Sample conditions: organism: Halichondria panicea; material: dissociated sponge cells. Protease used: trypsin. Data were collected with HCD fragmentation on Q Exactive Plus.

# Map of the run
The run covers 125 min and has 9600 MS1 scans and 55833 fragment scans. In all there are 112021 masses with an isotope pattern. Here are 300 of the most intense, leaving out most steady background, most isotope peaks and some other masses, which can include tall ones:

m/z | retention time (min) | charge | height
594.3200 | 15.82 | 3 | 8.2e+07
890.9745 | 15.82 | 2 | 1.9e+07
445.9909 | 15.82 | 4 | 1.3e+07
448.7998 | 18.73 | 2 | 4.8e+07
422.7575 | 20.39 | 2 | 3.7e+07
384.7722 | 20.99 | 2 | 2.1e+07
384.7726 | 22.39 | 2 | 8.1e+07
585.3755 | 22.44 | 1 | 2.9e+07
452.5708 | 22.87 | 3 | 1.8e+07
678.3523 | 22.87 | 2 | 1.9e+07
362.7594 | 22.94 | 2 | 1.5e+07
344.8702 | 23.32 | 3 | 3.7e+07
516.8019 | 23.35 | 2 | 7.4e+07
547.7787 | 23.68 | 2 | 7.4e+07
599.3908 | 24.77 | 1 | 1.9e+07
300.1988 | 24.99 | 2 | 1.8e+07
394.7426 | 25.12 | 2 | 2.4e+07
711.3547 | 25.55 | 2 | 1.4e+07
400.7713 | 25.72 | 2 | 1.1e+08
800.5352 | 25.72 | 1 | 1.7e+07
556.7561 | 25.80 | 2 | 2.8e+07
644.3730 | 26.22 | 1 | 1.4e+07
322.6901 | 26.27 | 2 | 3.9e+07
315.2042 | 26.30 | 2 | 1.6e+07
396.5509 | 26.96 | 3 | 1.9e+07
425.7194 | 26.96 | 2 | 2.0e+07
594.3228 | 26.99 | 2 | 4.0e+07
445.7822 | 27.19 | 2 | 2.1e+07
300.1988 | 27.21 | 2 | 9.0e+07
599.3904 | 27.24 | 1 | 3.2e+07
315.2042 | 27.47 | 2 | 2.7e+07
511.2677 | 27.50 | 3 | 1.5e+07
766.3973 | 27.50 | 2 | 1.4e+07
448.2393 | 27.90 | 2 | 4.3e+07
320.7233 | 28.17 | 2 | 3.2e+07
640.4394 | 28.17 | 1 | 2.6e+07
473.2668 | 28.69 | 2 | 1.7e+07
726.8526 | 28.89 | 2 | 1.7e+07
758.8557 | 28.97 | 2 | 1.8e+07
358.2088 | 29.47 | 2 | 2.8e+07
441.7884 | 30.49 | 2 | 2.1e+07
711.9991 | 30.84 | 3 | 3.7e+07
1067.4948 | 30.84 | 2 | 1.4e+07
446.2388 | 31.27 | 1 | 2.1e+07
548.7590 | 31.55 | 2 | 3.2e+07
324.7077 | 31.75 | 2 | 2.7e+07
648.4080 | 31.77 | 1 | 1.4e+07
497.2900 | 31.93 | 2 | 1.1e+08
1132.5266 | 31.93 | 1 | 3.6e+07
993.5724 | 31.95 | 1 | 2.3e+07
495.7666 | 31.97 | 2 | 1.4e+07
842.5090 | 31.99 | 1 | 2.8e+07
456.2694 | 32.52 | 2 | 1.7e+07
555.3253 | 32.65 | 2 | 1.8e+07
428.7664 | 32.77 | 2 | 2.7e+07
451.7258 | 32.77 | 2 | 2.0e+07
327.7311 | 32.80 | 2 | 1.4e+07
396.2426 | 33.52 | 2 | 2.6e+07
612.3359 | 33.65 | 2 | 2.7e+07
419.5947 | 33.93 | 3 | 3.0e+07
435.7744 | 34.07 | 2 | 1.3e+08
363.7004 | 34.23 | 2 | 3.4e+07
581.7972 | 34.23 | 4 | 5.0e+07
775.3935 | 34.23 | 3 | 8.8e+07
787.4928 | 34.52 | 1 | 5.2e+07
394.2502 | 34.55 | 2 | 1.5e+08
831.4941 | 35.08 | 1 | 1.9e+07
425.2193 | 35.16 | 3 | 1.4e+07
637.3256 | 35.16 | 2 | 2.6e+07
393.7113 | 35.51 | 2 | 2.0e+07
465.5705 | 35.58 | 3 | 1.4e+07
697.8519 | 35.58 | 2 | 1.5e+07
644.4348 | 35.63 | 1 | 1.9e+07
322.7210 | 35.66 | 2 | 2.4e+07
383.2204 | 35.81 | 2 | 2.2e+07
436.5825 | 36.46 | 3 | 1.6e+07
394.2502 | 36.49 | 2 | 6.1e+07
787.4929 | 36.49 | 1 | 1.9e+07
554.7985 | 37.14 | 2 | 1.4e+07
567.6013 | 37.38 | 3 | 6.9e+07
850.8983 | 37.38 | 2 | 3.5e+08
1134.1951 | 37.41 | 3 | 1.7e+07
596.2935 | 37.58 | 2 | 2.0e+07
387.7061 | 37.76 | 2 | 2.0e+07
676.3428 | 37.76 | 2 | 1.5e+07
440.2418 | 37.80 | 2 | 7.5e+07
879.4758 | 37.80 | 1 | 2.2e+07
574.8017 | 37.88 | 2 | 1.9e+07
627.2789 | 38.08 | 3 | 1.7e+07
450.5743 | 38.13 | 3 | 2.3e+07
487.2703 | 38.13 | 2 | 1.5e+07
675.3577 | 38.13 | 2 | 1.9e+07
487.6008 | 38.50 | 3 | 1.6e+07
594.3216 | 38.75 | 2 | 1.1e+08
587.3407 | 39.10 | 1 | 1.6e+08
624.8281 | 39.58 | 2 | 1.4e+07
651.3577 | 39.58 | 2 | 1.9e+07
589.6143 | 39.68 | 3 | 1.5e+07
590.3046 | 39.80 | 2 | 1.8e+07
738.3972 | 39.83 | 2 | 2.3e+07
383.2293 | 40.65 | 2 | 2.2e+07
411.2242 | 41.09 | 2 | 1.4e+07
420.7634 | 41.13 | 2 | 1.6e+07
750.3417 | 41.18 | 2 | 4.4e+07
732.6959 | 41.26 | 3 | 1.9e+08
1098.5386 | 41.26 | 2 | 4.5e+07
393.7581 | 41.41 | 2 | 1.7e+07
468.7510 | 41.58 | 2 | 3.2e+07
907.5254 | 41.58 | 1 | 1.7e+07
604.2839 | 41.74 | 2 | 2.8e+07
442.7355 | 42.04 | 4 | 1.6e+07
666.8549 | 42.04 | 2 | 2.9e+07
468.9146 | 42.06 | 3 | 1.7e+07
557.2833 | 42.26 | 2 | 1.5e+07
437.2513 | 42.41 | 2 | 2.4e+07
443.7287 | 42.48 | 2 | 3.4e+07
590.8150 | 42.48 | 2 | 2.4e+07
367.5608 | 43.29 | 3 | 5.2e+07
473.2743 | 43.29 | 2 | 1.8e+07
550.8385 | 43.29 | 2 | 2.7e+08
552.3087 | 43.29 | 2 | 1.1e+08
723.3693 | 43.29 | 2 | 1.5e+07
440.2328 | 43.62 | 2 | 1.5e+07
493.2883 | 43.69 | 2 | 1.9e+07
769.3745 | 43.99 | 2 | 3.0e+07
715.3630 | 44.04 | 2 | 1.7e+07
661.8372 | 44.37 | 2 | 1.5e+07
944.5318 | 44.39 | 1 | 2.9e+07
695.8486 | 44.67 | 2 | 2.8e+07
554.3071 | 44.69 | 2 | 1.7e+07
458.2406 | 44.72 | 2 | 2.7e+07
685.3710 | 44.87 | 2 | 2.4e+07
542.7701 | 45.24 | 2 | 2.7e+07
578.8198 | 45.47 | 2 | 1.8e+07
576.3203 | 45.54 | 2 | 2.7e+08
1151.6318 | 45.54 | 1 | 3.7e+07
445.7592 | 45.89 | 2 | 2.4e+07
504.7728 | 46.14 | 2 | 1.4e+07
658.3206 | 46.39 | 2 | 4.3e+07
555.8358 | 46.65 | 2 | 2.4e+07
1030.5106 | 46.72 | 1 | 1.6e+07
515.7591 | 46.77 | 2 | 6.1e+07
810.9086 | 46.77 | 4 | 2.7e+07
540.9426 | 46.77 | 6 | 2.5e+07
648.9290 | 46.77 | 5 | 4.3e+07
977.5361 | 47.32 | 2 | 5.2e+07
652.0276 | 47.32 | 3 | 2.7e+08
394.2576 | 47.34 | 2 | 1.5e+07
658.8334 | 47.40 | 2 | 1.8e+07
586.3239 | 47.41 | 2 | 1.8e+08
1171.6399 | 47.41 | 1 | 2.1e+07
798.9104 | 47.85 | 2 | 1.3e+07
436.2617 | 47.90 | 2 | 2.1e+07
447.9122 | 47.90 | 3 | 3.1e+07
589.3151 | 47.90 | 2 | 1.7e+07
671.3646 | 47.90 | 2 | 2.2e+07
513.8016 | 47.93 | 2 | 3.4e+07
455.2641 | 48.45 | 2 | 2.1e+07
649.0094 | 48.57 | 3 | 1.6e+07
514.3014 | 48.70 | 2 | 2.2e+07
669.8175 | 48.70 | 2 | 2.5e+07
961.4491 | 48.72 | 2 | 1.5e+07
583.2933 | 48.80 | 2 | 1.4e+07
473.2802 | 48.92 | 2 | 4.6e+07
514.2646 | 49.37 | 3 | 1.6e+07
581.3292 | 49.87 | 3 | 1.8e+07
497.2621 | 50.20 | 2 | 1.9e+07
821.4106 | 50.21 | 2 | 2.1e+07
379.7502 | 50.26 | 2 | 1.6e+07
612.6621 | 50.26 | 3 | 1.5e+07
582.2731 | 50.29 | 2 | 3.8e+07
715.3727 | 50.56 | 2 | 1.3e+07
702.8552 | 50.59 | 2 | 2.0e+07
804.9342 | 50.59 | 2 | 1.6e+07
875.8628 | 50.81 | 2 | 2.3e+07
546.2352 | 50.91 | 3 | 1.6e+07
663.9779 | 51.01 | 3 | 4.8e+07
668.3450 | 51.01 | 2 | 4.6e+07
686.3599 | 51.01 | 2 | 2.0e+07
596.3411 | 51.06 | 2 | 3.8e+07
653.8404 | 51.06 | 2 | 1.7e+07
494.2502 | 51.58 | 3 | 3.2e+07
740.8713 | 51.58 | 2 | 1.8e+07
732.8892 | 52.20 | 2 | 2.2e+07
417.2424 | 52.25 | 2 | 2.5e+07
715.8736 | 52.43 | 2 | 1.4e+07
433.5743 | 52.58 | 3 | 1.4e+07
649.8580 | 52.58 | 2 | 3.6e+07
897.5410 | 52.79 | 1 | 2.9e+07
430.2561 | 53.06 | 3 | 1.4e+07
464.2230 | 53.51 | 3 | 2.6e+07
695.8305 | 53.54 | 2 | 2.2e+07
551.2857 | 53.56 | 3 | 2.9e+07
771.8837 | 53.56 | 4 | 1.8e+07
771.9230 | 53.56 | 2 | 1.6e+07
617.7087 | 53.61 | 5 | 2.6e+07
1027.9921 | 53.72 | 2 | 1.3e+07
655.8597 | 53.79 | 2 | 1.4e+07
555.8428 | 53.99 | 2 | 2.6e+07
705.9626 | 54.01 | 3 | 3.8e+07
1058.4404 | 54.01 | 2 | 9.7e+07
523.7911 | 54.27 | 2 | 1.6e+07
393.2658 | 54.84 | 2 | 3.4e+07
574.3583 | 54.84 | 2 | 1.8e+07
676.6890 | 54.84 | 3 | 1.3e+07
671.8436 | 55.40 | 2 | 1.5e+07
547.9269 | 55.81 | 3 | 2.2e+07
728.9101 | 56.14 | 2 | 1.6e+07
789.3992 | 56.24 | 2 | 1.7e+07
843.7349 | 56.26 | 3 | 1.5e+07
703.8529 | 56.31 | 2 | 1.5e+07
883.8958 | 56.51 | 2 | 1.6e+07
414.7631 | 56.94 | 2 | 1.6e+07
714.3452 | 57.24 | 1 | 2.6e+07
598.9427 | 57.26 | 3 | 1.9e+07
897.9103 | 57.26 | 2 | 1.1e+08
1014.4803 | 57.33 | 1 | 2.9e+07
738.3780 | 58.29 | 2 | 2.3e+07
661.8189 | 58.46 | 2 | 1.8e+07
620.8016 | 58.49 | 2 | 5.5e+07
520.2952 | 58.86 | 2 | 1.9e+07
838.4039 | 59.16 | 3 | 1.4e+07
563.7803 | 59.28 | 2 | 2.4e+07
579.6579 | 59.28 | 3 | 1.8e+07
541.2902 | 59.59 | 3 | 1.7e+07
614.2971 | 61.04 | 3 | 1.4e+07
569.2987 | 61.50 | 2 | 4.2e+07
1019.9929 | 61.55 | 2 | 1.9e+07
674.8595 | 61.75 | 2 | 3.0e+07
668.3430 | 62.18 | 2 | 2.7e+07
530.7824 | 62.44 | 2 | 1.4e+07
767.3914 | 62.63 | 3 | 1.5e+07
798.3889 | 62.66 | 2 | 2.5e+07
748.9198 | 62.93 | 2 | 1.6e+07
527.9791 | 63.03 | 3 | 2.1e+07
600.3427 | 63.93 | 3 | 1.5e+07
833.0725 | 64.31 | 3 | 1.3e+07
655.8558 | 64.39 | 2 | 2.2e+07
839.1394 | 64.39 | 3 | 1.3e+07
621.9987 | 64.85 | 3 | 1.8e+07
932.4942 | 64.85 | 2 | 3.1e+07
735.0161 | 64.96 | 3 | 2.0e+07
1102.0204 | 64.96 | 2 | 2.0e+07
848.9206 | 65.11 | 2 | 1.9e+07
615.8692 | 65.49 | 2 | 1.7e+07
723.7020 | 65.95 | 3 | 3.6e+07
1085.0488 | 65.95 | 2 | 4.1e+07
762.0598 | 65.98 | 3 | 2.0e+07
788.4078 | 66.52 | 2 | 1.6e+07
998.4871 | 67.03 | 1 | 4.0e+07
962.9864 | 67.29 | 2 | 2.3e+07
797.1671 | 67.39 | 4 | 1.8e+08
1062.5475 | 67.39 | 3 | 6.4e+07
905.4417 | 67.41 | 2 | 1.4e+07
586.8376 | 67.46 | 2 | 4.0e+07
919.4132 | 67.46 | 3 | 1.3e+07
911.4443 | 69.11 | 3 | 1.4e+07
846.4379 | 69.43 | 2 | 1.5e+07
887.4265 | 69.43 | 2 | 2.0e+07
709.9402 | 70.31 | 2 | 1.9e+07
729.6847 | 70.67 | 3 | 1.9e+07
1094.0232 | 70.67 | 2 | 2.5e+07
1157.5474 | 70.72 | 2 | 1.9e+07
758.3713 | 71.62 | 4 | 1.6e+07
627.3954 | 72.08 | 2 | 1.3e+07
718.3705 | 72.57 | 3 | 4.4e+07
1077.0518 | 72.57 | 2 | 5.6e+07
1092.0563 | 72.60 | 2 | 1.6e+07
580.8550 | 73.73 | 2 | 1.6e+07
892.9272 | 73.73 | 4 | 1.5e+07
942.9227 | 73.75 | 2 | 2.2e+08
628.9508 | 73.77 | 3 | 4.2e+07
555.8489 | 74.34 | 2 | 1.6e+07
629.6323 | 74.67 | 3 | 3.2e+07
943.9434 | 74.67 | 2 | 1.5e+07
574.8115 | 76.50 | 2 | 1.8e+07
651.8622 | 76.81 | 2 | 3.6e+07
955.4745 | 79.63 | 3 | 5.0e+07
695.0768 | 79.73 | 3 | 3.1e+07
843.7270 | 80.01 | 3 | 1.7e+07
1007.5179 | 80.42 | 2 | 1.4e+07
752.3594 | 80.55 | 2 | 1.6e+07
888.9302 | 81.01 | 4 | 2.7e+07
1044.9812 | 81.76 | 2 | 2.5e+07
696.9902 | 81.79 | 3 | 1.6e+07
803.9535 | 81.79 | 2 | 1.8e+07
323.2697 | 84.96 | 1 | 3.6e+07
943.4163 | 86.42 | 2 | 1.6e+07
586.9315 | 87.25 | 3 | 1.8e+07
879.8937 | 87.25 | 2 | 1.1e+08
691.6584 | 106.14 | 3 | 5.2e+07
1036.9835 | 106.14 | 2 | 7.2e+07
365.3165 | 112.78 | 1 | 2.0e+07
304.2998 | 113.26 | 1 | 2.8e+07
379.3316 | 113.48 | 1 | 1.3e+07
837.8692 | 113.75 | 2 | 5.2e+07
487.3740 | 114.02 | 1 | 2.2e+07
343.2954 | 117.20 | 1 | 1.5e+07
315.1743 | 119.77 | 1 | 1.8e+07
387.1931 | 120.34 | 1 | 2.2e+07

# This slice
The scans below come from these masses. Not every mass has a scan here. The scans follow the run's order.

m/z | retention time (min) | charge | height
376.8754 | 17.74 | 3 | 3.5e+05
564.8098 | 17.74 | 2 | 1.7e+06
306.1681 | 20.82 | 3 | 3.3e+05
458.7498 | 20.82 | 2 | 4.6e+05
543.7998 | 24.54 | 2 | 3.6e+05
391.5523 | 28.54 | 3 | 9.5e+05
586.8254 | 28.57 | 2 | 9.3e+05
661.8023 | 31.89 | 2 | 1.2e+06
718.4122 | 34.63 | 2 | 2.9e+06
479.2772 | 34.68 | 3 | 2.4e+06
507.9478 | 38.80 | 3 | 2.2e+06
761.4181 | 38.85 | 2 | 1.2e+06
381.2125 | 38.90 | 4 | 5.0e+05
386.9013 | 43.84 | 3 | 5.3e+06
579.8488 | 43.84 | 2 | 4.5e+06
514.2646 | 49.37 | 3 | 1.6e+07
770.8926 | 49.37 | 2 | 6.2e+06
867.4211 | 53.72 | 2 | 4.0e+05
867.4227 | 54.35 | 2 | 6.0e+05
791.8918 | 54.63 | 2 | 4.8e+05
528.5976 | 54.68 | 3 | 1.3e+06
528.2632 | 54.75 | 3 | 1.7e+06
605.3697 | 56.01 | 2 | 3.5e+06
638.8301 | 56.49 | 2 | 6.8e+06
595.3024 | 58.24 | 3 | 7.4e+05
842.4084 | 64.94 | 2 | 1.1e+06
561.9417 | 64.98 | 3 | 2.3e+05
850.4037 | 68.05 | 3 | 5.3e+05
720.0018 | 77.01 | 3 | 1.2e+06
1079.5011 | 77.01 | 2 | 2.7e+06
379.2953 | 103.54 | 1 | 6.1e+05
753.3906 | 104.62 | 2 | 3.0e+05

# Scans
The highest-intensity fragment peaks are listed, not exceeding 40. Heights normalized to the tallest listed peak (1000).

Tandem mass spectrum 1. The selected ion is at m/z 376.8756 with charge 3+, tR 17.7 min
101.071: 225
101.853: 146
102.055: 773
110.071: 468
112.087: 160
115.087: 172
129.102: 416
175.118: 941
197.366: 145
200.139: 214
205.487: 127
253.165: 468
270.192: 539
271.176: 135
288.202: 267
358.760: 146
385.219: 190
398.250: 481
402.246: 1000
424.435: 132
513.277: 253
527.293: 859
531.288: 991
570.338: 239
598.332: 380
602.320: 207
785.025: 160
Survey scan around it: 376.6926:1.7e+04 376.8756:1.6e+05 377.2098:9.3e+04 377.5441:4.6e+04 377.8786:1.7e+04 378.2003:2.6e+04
Matched peaks: y1 (175.118); y2 (288.202); y3 (402.246); y4 (531.288); y5 (602.320); b2 (270.192); b3 (398.250); b4 (527.293); b5 (598.332); y2-NH3 (271.176); y3-NH3 (385.219); y4-H2O (513.277); b2-NH3 (253.165); a5 (570.338); imm. Q (101.071); imm. E (102.055); imm. R-NH3 (112.087)
Candidate peptides:
1) LRQEAENLR (secure)

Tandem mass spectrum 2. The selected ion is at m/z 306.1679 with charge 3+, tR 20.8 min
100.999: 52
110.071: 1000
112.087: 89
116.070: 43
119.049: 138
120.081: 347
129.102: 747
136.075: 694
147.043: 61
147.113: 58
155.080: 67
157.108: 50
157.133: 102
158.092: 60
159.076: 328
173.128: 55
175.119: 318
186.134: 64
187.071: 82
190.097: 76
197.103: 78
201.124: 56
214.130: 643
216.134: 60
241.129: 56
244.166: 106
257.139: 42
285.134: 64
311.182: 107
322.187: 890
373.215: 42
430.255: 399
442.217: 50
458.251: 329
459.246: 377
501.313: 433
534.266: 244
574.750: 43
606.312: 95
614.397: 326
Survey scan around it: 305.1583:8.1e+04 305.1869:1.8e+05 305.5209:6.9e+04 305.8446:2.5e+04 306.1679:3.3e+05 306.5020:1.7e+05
Matched peaks: y1 (175.119); y2 (322.187); y3 (459.246); y4 (606.312); b2 (214.130); b3 (311.182); b4 (458.251); y1-H2O (157.108); y1-NH3 (158.092); y3-NH3 (442.217); b2-NH3 (197.103); a2 (186.134); a4 (430.255); internal GP (155.080); internal FH-CO (257.139); internal FH (285.134); imm. H (110.071); imm. R-NH3 (112.087); imm. F (120.081)
Candidate peptides:
1) RGPFHFR (secure)

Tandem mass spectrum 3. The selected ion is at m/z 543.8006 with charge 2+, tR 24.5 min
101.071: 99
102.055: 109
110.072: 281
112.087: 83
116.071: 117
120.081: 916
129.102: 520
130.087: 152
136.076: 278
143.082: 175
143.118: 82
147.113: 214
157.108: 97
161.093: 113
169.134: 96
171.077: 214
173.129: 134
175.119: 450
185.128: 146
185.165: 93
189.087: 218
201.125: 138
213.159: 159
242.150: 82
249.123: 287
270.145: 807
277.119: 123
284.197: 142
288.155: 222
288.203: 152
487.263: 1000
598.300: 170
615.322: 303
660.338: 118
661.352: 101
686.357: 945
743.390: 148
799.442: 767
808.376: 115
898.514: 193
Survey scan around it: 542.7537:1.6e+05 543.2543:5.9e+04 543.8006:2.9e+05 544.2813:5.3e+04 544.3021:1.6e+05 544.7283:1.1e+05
Matched peaks: y1 (175.119); y5 (487.263); y6 (615.322); y7 (686.357); y8 (799.442); y9 (898.514); b2 (189.087); b3 (288.155); y1-H2O (157.108); y6-NH3 (598.300); b2-H2O (171.077); b3-H2O (270.145); a2 (161.093); internal TV-CO (173.129); internal LA (185.128); internal VL-CO (185.165); internal TV (201.125); internal VL (213.159); internal VLA (284.197); imm. Q (101.071); imm. R-NH3 (112.087)
Candidate peptides:
1) STVLAQPTGGR (secure)

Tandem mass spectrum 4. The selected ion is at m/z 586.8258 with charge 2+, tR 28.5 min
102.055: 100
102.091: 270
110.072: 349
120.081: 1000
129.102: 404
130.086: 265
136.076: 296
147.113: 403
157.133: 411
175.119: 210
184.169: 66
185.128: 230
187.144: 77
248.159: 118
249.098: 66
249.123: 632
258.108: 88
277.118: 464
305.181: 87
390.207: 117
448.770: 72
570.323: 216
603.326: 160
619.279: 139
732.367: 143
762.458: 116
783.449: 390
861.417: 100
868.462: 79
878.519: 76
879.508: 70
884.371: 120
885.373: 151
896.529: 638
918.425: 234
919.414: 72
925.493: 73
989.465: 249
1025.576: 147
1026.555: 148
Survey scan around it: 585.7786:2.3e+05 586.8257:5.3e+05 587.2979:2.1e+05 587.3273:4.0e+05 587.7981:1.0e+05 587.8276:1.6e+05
Matched peaks: y1 (147.113); y2 (248.159); y3 (305.181); y6 (570.323); y8 (783.449); y9 (896.529); y9(2+) (448.770); y10 (1025.576); b2 (277.118); b3 (390.207); b5 (603.326); b8 (868.462); b9 (925.493); y1-H2O (129.102); y1-NH3 (130.086); y9-H2O (878.519); y9-NH3 (879.508); a2 (249.123); imm. E (102.055); imm. F (120.081)
Candidate peptides:
1) FELGRPPAGTK (secure)

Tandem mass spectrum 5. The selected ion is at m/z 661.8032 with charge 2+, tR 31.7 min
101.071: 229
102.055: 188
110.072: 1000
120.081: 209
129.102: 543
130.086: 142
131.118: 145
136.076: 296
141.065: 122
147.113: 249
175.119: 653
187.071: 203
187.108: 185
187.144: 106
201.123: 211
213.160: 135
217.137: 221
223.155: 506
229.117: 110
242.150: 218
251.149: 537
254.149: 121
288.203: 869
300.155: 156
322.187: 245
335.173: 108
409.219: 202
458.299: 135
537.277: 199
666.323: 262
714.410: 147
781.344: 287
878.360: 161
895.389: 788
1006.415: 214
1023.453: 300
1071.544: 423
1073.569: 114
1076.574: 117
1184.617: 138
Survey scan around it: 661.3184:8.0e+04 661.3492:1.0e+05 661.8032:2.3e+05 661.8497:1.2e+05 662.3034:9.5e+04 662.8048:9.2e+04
Matched peaks: y1 (175.119); y2 (322.187); y3 (409.219); y4 (537.277); y5 (666.323); y6 (781.344); y7 (895.389); y8 (1023.453); b2 (187.071); b3 (300.155); y7-NH3 (878.360); y8-NH3 (1006.415); imm. Q (101.071); imm. E (102.055); imm. F (120.081)
Candidate peptides:
1) ADLQNDEQSFR (secure)

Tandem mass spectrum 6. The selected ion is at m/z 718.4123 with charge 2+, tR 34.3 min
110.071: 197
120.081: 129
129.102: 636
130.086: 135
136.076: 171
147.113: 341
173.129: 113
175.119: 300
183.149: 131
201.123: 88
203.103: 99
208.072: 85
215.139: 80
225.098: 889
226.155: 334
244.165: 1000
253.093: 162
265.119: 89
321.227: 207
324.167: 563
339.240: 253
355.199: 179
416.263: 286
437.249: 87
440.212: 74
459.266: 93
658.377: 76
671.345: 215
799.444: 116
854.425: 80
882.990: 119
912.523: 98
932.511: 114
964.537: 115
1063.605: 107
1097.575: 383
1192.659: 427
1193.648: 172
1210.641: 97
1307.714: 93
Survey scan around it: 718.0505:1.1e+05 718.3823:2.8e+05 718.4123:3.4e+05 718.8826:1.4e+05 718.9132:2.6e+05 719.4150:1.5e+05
Matched peaks: y1 (147.113); y2 (244.165); y6 (658.377); y10 (1097.575); y12 (1307.714); b2 (226.155); b3 (339.240); b9 (964.537); b10 (1063.605); b11 (1192.659); y1-H2O (129.102); y1-NH3 (130.086); y3-H2O (355.199); y11-NH3 (1193.648); b3-H2O (321.227); internal PDQV (440.212)
Candidate peptides:
1) KPLPDQVSVVEPK (secure)

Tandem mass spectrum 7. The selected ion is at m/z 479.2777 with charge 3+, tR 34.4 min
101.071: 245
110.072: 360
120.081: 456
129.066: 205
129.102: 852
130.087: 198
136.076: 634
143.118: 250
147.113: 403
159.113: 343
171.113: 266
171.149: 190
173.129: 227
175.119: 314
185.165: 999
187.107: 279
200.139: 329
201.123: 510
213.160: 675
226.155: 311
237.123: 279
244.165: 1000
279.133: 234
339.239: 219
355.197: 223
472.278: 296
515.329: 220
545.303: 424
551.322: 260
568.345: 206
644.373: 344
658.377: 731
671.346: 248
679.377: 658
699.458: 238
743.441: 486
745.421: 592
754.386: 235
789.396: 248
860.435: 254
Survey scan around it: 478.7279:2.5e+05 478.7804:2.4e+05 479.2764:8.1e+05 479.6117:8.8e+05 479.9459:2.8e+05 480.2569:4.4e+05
Same neutral mass as scan 6, in a different charge state and at about the same time. Recurring here: scan 6's b2, b3, y1, y2 and y6.
Matched peaks: y1 (147.113); y2 (244.165); y3(2+) (187.107); y4 (472.278); y6 (658.377); b2 (226.155); b3 (339.239); b5 (551.322); b6 (679.377); y1-H2O (129.102); y1-NH3 (130.087); y3-H2O (355.197); imm. Q (101.071)
Candidate peptides:
1) KPLPDQVSVVEPK (secure)

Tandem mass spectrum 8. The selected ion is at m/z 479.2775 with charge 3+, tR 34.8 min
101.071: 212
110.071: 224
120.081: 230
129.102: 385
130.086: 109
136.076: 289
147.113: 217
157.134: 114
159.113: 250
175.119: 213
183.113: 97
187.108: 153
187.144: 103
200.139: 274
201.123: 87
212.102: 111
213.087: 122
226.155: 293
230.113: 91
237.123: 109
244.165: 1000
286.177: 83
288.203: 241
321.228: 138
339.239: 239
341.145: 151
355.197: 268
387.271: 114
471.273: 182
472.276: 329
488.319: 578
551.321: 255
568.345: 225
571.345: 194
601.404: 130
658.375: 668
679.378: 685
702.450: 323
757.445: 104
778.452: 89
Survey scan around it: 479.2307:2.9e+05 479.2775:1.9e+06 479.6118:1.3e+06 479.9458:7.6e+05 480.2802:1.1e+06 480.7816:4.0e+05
Same precursor as scan 7 and at about the same time. Shared peaks include that scan's b3, b5, b6, y1, y2, y3(2+), y4 and y6.
Matched peaks: y1 (147.113); y2 (244.165); y3(2+) (187.108); y4 (472.276); y5 (571.345); y5(2+) (286.177); y6 (658.375); y7 (757.445); b2 (226.155); b3 (339.239); b5 (551.321); b6 (679.378); b7 (778.452); y1-H2O (129.102); y1-NH3 (130.086); y3-H2O (355.197); b3-H2O (321.228); internal PD (213.087); internal PDQ (341.145); imm. Q (101.071)
Candidate peptides:
1) KPLPDQVSVVEPK (secure)

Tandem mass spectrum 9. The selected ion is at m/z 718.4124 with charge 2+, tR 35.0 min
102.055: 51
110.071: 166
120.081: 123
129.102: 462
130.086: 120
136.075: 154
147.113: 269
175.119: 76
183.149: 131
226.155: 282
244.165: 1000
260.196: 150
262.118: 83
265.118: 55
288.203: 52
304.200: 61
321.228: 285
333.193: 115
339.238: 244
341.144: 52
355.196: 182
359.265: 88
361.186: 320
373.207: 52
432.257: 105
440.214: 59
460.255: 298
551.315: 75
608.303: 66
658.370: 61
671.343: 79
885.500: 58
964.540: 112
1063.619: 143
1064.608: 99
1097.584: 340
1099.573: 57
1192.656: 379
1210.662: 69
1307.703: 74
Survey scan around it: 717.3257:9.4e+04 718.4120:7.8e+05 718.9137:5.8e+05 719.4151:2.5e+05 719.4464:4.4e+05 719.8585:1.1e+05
The same precursor as scan 6. Recurring here: that scan's b9, b10, b11, y1, y2, y6, y10 and y12.
Matched peaks: y1 (147.113); y2 (244.165); y3 (373.207); y6 (658.370); y8 (885.500); y10 (1097.584); y11 (1210.662); y12 (1307.703); b2 (226.155); b3 (339.238); b5 (551.315); b9 (964.540); b10 (1063.619); b11 (1192.656); y1-H2O (129.102); y1-NH3 (130.086); y3-H2O (355.196); b3-H2O (321.228); internal PDQ (341.144); internal PDQV (440.214); imm. E (102.055)
Candidate peptides:
1) KPLPDQVSVVEPK (secure)

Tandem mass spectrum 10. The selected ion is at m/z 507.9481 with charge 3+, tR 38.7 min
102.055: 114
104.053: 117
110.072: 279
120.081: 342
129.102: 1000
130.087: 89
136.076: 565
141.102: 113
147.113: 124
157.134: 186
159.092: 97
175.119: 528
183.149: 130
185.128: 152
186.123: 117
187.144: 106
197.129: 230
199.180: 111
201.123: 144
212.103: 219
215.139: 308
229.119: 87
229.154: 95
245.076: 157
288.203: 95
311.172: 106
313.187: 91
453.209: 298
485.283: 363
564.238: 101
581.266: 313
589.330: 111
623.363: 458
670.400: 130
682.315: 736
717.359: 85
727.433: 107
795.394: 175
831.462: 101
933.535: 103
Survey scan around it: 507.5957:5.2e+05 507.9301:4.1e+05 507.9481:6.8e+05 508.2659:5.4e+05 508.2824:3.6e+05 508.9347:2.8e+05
Matched peaks: y1 (175.119); y3 (453.209); y4 (581.266); y5 (682.315); y6 (795.394); b6 (727.433); y4-NH3 (564.238); imm. E (102.055); imm. Y (136.076)
Candidate peptides:
1) KEIKDILTQYDR (probable)

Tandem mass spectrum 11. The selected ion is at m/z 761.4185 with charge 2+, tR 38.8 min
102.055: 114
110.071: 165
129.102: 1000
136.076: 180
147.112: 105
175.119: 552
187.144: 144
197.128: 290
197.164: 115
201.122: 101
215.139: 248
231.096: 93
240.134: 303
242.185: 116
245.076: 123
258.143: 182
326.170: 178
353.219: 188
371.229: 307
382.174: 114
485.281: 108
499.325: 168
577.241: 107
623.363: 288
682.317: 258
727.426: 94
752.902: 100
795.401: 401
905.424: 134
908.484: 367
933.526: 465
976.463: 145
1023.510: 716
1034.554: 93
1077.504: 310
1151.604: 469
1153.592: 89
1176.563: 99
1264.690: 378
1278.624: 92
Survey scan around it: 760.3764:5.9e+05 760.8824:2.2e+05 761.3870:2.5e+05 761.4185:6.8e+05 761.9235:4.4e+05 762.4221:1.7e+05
The same neutral mass as scan 10, in a different charge state and at about the same time. The peaks in common include that scan's y1, y5 and y6.
Matched peaks: y1 (175.119); y5 (682.317); y6 (795.401); y7 (908.484); y8 (1023.510); y9 (1151.604); y10 (1264.690); b2 (258.143); b3 (371.229); b4 (499.325); b2-H2O (240.134); b3-H2O (353.219); precursor-NH3(2+) (752.902); internal LT-CO (187.144); internal LT-H2O (197.128); internal LT (215.139); internal IK (242.185); imm. E (102.055); imm. Y (136.076)
Candidate peptides:
1) KEIKDILTQYDR (secure)

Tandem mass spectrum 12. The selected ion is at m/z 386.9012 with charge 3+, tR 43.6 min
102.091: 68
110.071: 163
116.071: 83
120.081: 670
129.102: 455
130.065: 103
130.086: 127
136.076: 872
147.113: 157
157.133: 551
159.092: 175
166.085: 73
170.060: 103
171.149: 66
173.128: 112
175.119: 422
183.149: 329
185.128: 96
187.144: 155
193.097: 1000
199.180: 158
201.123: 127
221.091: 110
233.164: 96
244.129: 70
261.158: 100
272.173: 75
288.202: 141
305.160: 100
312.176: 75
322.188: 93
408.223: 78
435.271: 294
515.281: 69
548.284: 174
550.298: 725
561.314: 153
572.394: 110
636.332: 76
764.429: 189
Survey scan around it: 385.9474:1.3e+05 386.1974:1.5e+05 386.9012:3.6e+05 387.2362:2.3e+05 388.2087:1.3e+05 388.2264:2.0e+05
Matched peaks: y1 (147.113); y2 (261.158); y3 (408.223); y5 (636.332); y6 (764.429); b2 (185.128); y1-H2O (129.102); y1-NH3 (130.086); y2-NH3 (244.129); a2 (157.133); imm. F (120.081)
Candidate peptides:
1) AIPIKDIFNK (secure)

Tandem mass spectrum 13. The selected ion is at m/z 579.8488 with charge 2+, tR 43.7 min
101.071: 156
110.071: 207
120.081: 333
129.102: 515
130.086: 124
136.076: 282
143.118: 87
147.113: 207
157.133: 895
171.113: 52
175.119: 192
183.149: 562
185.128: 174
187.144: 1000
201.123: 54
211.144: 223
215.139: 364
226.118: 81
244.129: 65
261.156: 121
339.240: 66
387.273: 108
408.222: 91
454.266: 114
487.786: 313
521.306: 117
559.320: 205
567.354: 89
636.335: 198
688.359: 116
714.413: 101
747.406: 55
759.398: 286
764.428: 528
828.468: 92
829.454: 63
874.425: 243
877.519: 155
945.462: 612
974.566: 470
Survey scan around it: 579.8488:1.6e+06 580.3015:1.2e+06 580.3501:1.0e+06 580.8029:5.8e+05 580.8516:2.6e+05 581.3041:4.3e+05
The same neutral mass as scan 12, in a different charge state and at about the same time. Recurring here: that scan's b2, y1, y2, y3, y5 and y6.
Matched peaks: y1 (147.113); y2 (261.156); y3 (408.222); y4 (521.306); y5 (636.335); y6 (764.428); y7 (877.519); y8 (974.566); y8(2+) (487.786); b2 (185.128); y1-H2O (129.102); y1-NH3 (130.086); y2-NH3 (244.129); y6-NH3 (747.406); a2 (157.133); internal PIK (339.240); internal PIKD (454.266); internal PIKDI (567.354); internal PIKDIF (714.413); imm. F (120.081)
Candidate peptides:
1) AIPIKDIFNK (secure)

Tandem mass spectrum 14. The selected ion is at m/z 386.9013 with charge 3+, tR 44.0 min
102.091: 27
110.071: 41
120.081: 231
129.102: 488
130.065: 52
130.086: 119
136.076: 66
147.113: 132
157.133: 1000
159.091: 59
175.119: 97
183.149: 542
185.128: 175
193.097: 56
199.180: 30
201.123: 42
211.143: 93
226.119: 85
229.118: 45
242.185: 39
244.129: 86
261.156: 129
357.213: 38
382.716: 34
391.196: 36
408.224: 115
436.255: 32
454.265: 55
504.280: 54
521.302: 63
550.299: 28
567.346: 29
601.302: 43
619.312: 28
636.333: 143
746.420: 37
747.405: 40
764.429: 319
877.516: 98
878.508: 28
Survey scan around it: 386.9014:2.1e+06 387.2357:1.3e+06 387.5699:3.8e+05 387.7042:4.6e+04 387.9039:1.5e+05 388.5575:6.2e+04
Same precursor as scan 12 and at about the same time. The peaks in common include that scan's b2, y1, y2, y3, y5 and y6.
Matched peaks: y1 (147.113); y2 (261.156); y3 (408.224); y4 (521.302); y5 (636.333); y6 (764.429); y6(2+) (382.716); y7 (877.516); b2 (185.128); y1-H2O (129.102); y1-NH3 (130.086); y2-NH3 (244.129); y3-NH3 (391.196); y4-NH3 (504.280); y5-NH3 (619.312); y6-H2O (746.420); y6-NH3 (747.405); a2 (157.133); internal IP-CO (183.149); internal DI-CO (201.123); internal IP (211.143); internal DI (229.118); internal IK (242.185); internal IKD (357.213); internal PIKD (454.265); internal PIKDI (567.346); imm. F (120.081)
Candidate peptides:
1) AIPIKDIFNK (secure)

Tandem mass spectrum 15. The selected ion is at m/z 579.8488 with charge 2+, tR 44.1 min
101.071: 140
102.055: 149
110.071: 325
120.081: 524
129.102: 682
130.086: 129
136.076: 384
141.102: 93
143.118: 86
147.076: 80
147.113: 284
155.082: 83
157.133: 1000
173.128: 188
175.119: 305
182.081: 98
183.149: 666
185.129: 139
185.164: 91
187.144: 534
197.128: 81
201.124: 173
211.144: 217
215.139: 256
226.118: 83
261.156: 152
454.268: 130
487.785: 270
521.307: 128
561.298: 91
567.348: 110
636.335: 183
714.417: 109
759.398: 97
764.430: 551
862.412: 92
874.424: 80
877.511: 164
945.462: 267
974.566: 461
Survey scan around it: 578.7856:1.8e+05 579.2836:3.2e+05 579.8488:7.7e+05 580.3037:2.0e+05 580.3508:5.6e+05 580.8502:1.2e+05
The same precursor as scan 13 and at about the same time. Shared peaks include that scan's y1, y2, y4, y5, y6, y7, y8 and y8(2+).
Matched peaks: y1 (147.113); y2 (261.156); y4 (521.307); y5 (636.335); y6 (764.430); y7 (877.511); y8 (974.566); y8(2+) (487.785); b2 (185.129); y1-H2O (129.102); y1-NH3 (130.086); a2 (157.133); internal IP-CO (183.149); internal IP (211.144); internal PIKD (454.268); internal PIKDI (567.348); internal PIKDIF (714.417); imm. F (120.081)
Candidate peptides:
1) AIPIKDIFNK (secure)

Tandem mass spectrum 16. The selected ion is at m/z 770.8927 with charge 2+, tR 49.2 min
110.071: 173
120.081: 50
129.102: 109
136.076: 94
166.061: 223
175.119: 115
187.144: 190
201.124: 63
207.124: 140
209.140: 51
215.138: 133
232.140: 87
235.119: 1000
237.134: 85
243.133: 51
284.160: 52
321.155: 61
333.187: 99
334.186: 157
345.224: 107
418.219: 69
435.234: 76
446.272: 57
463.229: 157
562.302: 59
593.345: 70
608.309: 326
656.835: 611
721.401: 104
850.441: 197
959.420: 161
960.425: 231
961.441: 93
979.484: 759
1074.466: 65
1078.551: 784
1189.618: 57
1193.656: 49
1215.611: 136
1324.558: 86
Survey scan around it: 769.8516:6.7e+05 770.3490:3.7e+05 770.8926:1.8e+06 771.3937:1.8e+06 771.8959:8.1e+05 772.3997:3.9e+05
Matched peaks: y1 (175.119); y2 (232.140); y3 (333.187); y4 (446.272); y5 (593.345); y6 (721.401); y7 (850.441); y8 (979.484); y9 (1078.551); y10 (1215.611); y10(2+) (608.309); y11(2+) (656.835); b4 (463.229); b5 (562.302); a2 (201.124); a4 (435.234); internal LT-CO (187.144); internal PH-CO (207.124); internal HV-CO (209.140); internal LT (215.138); internal PH (235.119); internal HV (237.134); internal PHV (334.186); imm. H (110.071); imm. F (120.081)
Candidate peptides:
1) IDPHVEEQFLTGR (secure)

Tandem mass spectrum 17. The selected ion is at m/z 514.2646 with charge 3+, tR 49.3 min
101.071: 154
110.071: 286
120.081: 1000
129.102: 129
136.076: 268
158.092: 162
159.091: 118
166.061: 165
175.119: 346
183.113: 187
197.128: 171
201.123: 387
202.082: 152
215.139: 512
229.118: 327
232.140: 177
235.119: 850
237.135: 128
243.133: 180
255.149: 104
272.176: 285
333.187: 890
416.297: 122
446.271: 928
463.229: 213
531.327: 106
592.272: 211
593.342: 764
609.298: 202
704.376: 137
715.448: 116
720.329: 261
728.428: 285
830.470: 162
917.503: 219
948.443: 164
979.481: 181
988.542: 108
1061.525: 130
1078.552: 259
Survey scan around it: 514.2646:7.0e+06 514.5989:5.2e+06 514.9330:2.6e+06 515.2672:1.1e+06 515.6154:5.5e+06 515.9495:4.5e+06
Same neutral mass as scan 16, at another charge and at about the same time. The peaks in common include scan 16's b4, y1, y2, y3, y4, y5, y8 and y9.
Matched peaks: y1 (175.119); y2 (232.140); y3 (333.187); y4 (446.271); y5 (593.342); y8 (979.481); y9 (1078.552); b2 (229.118); b4 (463.229); b8 (948.443); y1-NH3 (158.092); y6-NH3 (704.376); y9-NH3 (1061.525); a2 (201.123); internal LT-H2O (197.128); internal LT (215.139); internal PH (235.119); internal HV (237.135); internal PHVEE (592.272); internal PHVEEQ (720.329); imm. Q (101.071); imm. H (110.071); imm. F (120.081)
Candidate peptides:
1) IDPHVEEQFLTGR (secure)

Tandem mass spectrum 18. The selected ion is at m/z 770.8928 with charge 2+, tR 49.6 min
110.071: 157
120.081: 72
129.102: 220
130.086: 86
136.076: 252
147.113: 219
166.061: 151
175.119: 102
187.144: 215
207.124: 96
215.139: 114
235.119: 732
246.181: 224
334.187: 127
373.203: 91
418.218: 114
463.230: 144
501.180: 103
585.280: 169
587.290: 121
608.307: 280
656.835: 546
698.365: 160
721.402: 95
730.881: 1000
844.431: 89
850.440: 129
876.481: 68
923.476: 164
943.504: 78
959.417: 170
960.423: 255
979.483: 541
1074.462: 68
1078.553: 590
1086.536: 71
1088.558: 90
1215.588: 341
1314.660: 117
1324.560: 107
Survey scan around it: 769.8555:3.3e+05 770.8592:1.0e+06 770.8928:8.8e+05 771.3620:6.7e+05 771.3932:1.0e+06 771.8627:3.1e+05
Same precursor as scan 16 and at about the same time. Shared peaks include scan 16's b4, y1, y6, y7, y8, y9, y10(2+) and y11(2+).
Matched peaks: y1 (175.119); y6 (721.402); y7 (850.440); y8 (979.483); y9 (1078.553); y10(2+) (608.307); y11(2+) (656.835); b4 (463.230); internal PHV (334.187); imm. H (110.071); imm. F (120.081)
Candidate peptides:
1) IDPHVEEQFLTGR (secure)

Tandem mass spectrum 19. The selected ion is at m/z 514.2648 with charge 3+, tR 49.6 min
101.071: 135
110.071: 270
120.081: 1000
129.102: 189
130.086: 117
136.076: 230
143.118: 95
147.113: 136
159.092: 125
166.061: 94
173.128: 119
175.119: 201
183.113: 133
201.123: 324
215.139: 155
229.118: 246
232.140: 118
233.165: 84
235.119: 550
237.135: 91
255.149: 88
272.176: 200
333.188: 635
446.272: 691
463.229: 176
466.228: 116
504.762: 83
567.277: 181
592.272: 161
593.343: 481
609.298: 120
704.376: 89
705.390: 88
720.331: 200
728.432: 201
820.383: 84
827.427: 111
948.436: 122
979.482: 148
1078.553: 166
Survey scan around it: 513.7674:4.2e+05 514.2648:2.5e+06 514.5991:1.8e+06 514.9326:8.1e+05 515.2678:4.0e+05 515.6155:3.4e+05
The same precursor as scan 17 and at about the same time. Shared peaks include scan 17's b8, y1, y2, y3, y4, y5, y8 and y9.
Matched peaks: y1 (175.119); y2 (232.140); y3 (333.188); y4 (446.272); y5 (593.343); y8 (979.482); y9 (1078.553); b2 (229.118); b4 (463.229); b7 (820.383); b8 (948.436); y6-NH3 (704.376); a2 (201.123); internal LT (215.139); internal PH (235.119); internal HV (237.135); internal PHVEE (592.272); internal PHVEEQ (720.331); imm. Q (101.071); imm. H (110.071); imm. F (120.081)
Candidate peptides:
1) IDPHVEEQFLTGR (secure)

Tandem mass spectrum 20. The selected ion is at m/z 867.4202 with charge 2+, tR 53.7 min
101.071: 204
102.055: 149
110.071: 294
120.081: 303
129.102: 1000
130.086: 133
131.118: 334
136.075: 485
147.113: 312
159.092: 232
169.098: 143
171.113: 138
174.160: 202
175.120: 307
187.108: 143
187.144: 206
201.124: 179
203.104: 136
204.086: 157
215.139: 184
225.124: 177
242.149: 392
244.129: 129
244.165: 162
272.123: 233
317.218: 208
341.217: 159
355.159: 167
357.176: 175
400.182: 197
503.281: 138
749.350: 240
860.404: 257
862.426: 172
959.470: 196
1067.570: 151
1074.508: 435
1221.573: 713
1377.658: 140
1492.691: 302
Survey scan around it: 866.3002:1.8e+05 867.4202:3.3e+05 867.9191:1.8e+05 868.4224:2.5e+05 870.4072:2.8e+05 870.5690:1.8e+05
Matched peaks: y1 (147.113); y3 (317.218); y5 (503.281); y8 (860.404); y9 (959.470); y10 (1074.508); y11 (1221.573); y13 (1377.658); y14 (1492.691); b2 (242.149); b3 (357.176); y1-H2O (129.102); y1-NH3 (130.086); b2-NH3 (225.124); internal DGV (272.123); internal QDGV (400.182); imm. Q (101.071); imm. E (102.055); imm. F (120.081)
Candidate peptides:
1) IQDGVFDVNNEAN(deam)GIK (probable)

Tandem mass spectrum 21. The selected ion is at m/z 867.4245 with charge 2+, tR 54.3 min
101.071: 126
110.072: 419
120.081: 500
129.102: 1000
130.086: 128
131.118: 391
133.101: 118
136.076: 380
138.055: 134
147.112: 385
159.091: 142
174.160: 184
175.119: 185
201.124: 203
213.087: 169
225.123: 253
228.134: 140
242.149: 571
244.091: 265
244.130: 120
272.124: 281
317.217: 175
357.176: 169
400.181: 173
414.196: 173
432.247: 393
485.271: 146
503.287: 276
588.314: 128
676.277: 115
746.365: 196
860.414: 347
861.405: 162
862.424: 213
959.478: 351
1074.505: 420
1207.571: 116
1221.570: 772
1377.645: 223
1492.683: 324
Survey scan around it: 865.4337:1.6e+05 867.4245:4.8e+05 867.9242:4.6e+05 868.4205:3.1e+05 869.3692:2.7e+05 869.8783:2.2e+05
The same precursor as scan 20. Recurring here: that scan's y3, y5, y8, y9, y10, y11, y13 and y14.
Matched peaks: y1 (147.112); y3 (317.217); y4 (432.247); y5 (503.287); y7 (746.365); y8 (860.414); y9 (959.478); y10 (1074.505); y11 (1221.570); y13 (1377.645); y14 (1492.683); b2 (242.149); b3 (357.176); b4 (414.196); y1-H2O (129.102); y1-NH3 (130.086); b2-NH3 (225.123); internal QD (244.091); internal DGV (272.124); internal QDGV (400.181); imm. Q (101.071); imm. F (120.081)
Candidate peptides:
1) IQDGVFDVNNEAN(deam)GIK (secure)

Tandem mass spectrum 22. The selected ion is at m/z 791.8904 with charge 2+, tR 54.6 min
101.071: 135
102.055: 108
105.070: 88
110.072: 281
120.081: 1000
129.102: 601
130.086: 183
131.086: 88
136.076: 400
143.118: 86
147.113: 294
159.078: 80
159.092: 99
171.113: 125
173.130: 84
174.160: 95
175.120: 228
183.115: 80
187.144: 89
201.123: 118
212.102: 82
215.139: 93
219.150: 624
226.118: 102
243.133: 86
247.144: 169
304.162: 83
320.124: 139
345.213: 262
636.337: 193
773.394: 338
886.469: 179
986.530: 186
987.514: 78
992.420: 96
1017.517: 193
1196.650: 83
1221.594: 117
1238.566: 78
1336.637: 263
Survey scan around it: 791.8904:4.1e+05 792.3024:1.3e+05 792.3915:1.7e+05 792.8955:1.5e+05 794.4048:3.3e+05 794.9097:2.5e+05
Matched peaks: y1 (147.113); y3 (345.213); y6 (636.337); y7 (773.394); y9 (1017.517); y12 (1336.637); b2 (247.144); b11 (1238.566); y1-H2O (129.102); y1-NH3 (130.086); a2 (219.150); internal DGF (320.124); imm. H (110.072); imm. F (120.081)
Candidate peptides:
1) FVDGFMIHSGFPTK (secure)

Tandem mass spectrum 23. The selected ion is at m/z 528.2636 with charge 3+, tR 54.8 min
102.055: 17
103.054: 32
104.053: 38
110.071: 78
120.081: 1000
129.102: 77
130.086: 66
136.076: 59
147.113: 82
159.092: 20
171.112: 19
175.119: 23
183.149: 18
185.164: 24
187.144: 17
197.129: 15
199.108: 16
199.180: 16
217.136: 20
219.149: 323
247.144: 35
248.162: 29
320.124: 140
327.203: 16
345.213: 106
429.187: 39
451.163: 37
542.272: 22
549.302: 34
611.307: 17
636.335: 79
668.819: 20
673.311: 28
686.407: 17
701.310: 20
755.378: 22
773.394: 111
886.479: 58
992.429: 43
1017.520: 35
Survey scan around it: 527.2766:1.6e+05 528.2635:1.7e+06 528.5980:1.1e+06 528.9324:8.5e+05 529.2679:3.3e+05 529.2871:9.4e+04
Same neutral mass as scan 22, in a different charge state and at about the same time. Shared peaks include scan 22's b2, y1, y3, y6, y7 and y9.
Matched peaks: y1 (147.113); y2 (248.162); y3 (345.213); y5 (549.302); y6 (636.335); y7 (773.394); y8 (886.479); y9 (1017.520); y11(2+) (611.307); y12(2+) (668.819); b2 (247.144); y1-H2O (129.102); y1-NH3 (130.086); y3-H2O (327.203); y7-H2O (755.378); a2 (219.149); internal PT-CO (171.112); internal PT (199.108); internal DGF (320.124); internal HSGF (429.187); internal DGFM (451.163); imm. M (104.053); imm. H (110.071); imm. F (120.081)
Candidate peptides:
1) FVDGFMIHSGFPTK (secure)

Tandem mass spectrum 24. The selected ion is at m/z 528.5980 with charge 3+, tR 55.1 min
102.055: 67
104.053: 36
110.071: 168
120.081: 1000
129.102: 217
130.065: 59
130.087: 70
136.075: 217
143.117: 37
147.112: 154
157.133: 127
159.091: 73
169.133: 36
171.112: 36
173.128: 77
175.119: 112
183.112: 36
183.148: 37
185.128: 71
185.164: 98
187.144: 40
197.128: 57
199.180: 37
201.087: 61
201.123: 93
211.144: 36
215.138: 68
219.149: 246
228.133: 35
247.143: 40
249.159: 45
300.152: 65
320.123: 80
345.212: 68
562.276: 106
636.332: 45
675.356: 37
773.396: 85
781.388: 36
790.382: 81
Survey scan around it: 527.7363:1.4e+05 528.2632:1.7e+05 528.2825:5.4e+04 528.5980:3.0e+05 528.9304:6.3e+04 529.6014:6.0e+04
Matched peaks: y1 (147.112); y3 (345.212); y6 (636.332); y7 (773.396); b2 (247.143); y1-H2O (129.102); y1-NH3 (130.087); a2 (219.149); internal DGF (320.123); imm. M (104.053); imm. H (110.071); imm. F (120.081)
Candidate peptides:
1) FVDGFMIHSGFPTK as its M+1 isotope (probable)

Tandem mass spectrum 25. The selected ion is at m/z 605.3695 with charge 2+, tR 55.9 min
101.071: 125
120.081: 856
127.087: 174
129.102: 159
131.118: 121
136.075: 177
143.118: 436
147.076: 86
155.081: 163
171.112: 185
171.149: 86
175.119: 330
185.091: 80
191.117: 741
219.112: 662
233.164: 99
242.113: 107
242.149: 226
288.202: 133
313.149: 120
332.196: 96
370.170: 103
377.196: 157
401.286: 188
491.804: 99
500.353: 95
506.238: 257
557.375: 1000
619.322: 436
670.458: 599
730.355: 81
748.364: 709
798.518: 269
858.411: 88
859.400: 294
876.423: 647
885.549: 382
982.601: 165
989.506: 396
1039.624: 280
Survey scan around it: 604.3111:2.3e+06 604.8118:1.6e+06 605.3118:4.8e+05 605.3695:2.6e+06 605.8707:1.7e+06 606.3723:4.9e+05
Matched peaks: y1 (175.119); y2 (288.202); y3 (401.286); y4 (500.353); y5 (557.375); y6 (670.458); y7 (798.518); y8 (885.549); y9 (982.601); y9(2+) (491.804); y10 (1039.624); b2 (171.112); a2 (143.118); internal GPS (242.113); internal PSQ (313.149); internal GPSQ (370.170); imm. Q (101.071)
Candidate peptides:
1) GLGPSQIGVILR (secure)

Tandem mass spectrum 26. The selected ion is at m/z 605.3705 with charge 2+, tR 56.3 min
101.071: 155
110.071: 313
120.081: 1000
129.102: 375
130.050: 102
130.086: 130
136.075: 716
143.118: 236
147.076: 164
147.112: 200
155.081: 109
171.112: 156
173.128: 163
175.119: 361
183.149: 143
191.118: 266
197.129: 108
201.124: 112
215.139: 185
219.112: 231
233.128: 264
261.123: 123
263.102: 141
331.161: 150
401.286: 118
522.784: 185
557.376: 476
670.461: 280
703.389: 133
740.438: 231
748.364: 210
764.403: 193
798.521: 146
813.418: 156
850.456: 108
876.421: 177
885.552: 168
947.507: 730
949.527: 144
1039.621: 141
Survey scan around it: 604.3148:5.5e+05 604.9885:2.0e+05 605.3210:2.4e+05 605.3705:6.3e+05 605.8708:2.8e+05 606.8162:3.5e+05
Same precursor as scan 25 and at about the same time. Shared peaks include scan 25's b2, y1, y3, y5, y6, y7, y8 and y10.
Matched peaks: y1 (175.119); y3 (401.286); y5 (557.376); y6 (670.461); y7 (798.521); y8 (885.552); y10 (1039.621); b2 (171.112); a2 (143.118); imm. Q (101.071)
Candidate peptides:
1) GLGPSQIGVILR (secure)

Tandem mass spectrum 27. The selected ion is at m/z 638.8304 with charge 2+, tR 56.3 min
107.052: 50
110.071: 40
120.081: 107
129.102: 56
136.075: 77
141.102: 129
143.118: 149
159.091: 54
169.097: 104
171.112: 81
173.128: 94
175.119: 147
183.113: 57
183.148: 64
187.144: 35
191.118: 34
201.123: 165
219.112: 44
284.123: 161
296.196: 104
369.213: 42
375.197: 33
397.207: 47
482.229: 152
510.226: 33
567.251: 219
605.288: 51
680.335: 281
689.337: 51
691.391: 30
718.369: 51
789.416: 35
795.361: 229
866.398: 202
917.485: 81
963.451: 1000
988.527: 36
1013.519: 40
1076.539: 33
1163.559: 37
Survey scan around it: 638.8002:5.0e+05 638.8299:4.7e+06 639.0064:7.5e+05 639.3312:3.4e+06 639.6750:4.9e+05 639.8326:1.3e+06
Matched peaks: y1 (175.119); y6 (691.391); y8 (917.485); y9 (988.527); b5-H2O (567.251); imm. F (120.081); imm. W (159.091)
Candidate peptides:
1) WTAPEAALFNR as its M+1 isotope (favoured)

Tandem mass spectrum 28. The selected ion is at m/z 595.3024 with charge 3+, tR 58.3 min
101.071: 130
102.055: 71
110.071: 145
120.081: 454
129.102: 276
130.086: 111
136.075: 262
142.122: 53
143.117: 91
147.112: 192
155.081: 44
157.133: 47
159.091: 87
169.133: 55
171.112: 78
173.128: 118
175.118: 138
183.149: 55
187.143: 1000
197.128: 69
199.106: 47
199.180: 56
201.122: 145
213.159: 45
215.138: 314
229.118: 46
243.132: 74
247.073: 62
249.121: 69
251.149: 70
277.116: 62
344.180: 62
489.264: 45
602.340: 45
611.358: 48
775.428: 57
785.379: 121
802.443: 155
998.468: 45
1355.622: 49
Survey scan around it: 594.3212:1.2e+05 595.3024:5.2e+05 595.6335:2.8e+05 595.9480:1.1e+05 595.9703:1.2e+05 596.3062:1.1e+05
Matched peaks: y1 (147.112); y4 (489.264); y5 (602.340); y9 (998.468); y12 (1355.622); y14(2+) (785.379); b2 (215.138); y1-H2O (129.102); y1-NH3 (130.086); b2-H2O (197.128); a2 (187.143); internal TLE (344.180); imm. E (102.055)
Candidate peptides:
1) TITLEVEASDTIENVK + a sodium ion in place of a proton (+21.982 Da) (site open) (uncertain)

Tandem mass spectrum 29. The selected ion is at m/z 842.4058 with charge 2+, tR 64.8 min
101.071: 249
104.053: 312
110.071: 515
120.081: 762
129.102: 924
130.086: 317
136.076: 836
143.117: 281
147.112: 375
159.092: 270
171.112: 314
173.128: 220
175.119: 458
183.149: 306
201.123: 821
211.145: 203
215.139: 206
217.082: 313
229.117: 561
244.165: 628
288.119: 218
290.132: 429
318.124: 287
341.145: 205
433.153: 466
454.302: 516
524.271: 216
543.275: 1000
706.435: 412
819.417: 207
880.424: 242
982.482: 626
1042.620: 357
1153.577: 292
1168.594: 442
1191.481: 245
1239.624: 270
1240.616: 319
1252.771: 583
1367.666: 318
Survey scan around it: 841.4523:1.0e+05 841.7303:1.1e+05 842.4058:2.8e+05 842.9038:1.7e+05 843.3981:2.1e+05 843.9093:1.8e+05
Matched peaks: y1 (147.112); y2 (244.165); y4 (454.302); y7 (819.417); y8 (982.482); y10 (1168.594); y11 (1239.624); b2 (229.117); y1-H2O (129.102); y1-NH3 (130.086); a2 (201.123); internal SEA (288.119); imm. Y (136.076)
Candidate peptides:
1) DLSEASVYDSYPLPK (probable)

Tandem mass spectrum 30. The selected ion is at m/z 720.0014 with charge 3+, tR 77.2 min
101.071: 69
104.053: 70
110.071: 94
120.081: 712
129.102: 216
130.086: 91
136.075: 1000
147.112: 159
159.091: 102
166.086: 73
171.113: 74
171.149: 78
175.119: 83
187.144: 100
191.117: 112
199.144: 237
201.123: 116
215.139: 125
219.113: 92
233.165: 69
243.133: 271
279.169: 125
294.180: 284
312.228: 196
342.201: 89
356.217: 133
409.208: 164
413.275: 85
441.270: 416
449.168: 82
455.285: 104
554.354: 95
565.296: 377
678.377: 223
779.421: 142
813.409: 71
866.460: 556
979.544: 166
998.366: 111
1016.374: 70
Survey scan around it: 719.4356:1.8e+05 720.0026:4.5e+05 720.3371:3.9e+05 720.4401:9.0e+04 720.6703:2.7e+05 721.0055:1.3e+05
Matched peaks: y1 (147.112); y2 (294.180); y3 (409.208); y5 (565.296); y6 (678.377); y7 (779.421); y8 (866.460); y9 (979.544); b2 (219.113); b4 (449.168); b9 (1016.374); y1-H2O (129.102); y1-NH3 (130.086); b9-H2O (998.366); a2 (191.117); internal IG (171.113); internal TI-CO (187.144); internal IS (201.123); internal TI (215.139); imm. F (120.081); imm. Y (136.075)
Candidate peptides:
1) FADDTYTDSYISTIGVDFK (secure)

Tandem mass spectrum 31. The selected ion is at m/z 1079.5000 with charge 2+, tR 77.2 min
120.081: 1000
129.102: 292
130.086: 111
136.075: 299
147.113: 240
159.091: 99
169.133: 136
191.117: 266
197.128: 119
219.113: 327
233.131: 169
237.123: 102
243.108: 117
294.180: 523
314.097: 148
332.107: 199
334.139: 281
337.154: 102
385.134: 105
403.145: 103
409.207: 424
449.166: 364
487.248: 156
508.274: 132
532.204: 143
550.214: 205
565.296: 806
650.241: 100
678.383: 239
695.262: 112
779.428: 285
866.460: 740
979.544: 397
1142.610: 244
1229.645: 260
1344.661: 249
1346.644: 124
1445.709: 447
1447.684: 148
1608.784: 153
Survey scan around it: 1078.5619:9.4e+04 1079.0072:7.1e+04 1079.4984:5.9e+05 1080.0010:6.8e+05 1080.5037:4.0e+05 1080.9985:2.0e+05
Same neutral mass as scan 30, at another charge and at about the same time. Recurring here: scan 30's y1, y2, y3, y5, y6, y7, y8 and y9.
Matched peaks: y1 (147.113); y2 (294.180); y3 (409.207); y4 (508.274); y5 (565.296); y6 (678.383); y7 (779.428); y8 (866.460); y9 (979.544); y10 (1142.610); y11 (1229.645); y12 (1344.661); y13 (1445.709); y14 (1608.784); b2 (219.113); b3 (334.139); b4 (449.166); b5 (550.214); y1-H2O (129.102); y1-NH3 (130.086); b5-H2O (532.204); b6-H2O (695.262); a2 (191.117); internal DDT-H2O (314.097); internal DDT (332.107); internal ADDT (403.145); imm. F (120.081); imm. Y (136.075)
Candidate peptides:
1) FADDTYTDSYISTIGVDFK (secure)

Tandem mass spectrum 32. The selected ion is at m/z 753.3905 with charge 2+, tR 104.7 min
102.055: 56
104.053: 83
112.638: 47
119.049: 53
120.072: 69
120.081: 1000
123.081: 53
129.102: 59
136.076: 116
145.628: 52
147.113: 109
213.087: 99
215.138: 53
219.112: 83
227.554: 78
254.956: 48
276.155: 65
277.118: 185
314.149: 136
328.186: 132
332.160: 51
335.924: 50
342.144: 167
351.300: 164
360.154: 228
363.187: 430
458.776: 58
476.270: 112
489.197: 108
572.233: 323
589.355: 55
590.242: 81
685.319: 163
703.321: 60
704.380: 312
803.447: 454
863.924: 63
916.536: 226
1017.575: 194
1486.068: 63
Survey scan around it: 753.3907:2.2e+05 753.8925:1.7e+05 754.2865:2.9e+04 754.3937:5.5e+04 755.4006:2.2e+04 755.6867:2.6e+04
Matched peaks: y1 (147.113); y2 (276.155); y3 (363.187); y4 (476.270); y5 (589.355); y6 (704.380); y7 (803.447); y8 (916.536); y8(2+) (458.776); y9 (1017.575); b2 (213.087); b3 (360.154); b4 (489.197); b5 (590.242); b6 (703.321); y1-H2O (129.102); b3-H2O (342.144); b5-H2O (572.233); b6-H2O (685.319); a3 (332.160); internal TL (215.138); internal FE (277.118); internal LVD (328.186); imm. E (102.055); imm. F (120.081)
Candidate peptides:
1) (pyro)-QTFETLVDLISEK (secure)

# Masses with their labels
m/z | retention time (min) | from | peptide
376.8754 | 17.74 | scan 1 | LRQEAENLR
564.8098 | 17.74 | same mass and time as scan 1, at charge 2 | LRQEAENLR
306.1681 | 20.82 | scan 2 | RGPFHFR
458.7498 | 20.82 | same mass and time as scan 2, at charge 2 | RGPFHFR
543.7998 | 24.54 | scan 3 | STVLAQPTGGR
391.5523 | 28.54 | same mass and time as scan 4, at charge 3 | FELGRPPAGTK
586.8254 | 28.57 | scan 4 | FELGRPPAGTK
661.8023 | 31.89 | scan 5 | ADLQNDEQSFR
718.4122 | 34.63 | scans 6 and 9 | KPLPDQVSVVEPK
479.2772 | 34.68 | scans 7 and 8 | KPLPDQVSVVEPK
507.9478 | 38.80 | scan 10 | KEIKDILTQYDR
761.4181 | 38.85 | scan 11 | KEIKDILTQYDR
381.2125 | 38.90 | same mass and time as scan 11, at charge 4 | KEIKDILTQYDR
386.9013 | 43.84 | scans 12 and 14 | AIPIKDIFNK
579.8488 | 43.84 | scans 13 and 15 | AIPIKDIFNK
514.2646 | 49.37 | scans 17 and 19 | IDPHVEEQFLTGR
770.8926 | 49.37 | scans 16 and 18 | IDPHVEEQFLTGR
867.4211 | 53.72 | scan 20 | IQDGVFDVNNEAN(deam)GIK
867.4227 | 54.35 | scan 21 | IQDGVFDVNNEAN(deam)GIK
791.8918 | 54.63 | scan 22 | FVDGFMIHSGFPTK
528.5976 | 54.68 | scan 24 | FVDGFMIHSGFPTK as its M+1 isotope
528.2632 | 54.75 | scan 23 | FVDGFMIHSGFPTK
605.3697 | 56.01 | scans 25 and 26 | GLGPSQIGVILR
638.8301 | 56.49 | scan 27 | WTAPEAALFNR as its M+1 isotope (uncertain)
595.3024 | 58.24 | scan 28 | TITLEVEASDTIENVK, carrying a sodium ion in place of a proton (+21.982 Da) at an undetermined site (only a guess)
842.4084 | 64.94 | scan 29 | DLSEASVYDSYPLPK
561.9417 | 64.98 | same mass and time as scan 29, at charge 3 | DLSEASVYDSYPLPK
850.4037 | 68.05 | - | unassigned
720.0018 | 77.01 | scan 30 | FADDTYTDSYISTIGVDFK
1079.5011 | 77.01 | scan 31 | FADDTYTDSYISTIGVDFK
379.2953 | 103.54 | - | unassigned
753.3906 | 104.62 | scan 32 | (pyro)-QTFETLVDLISEK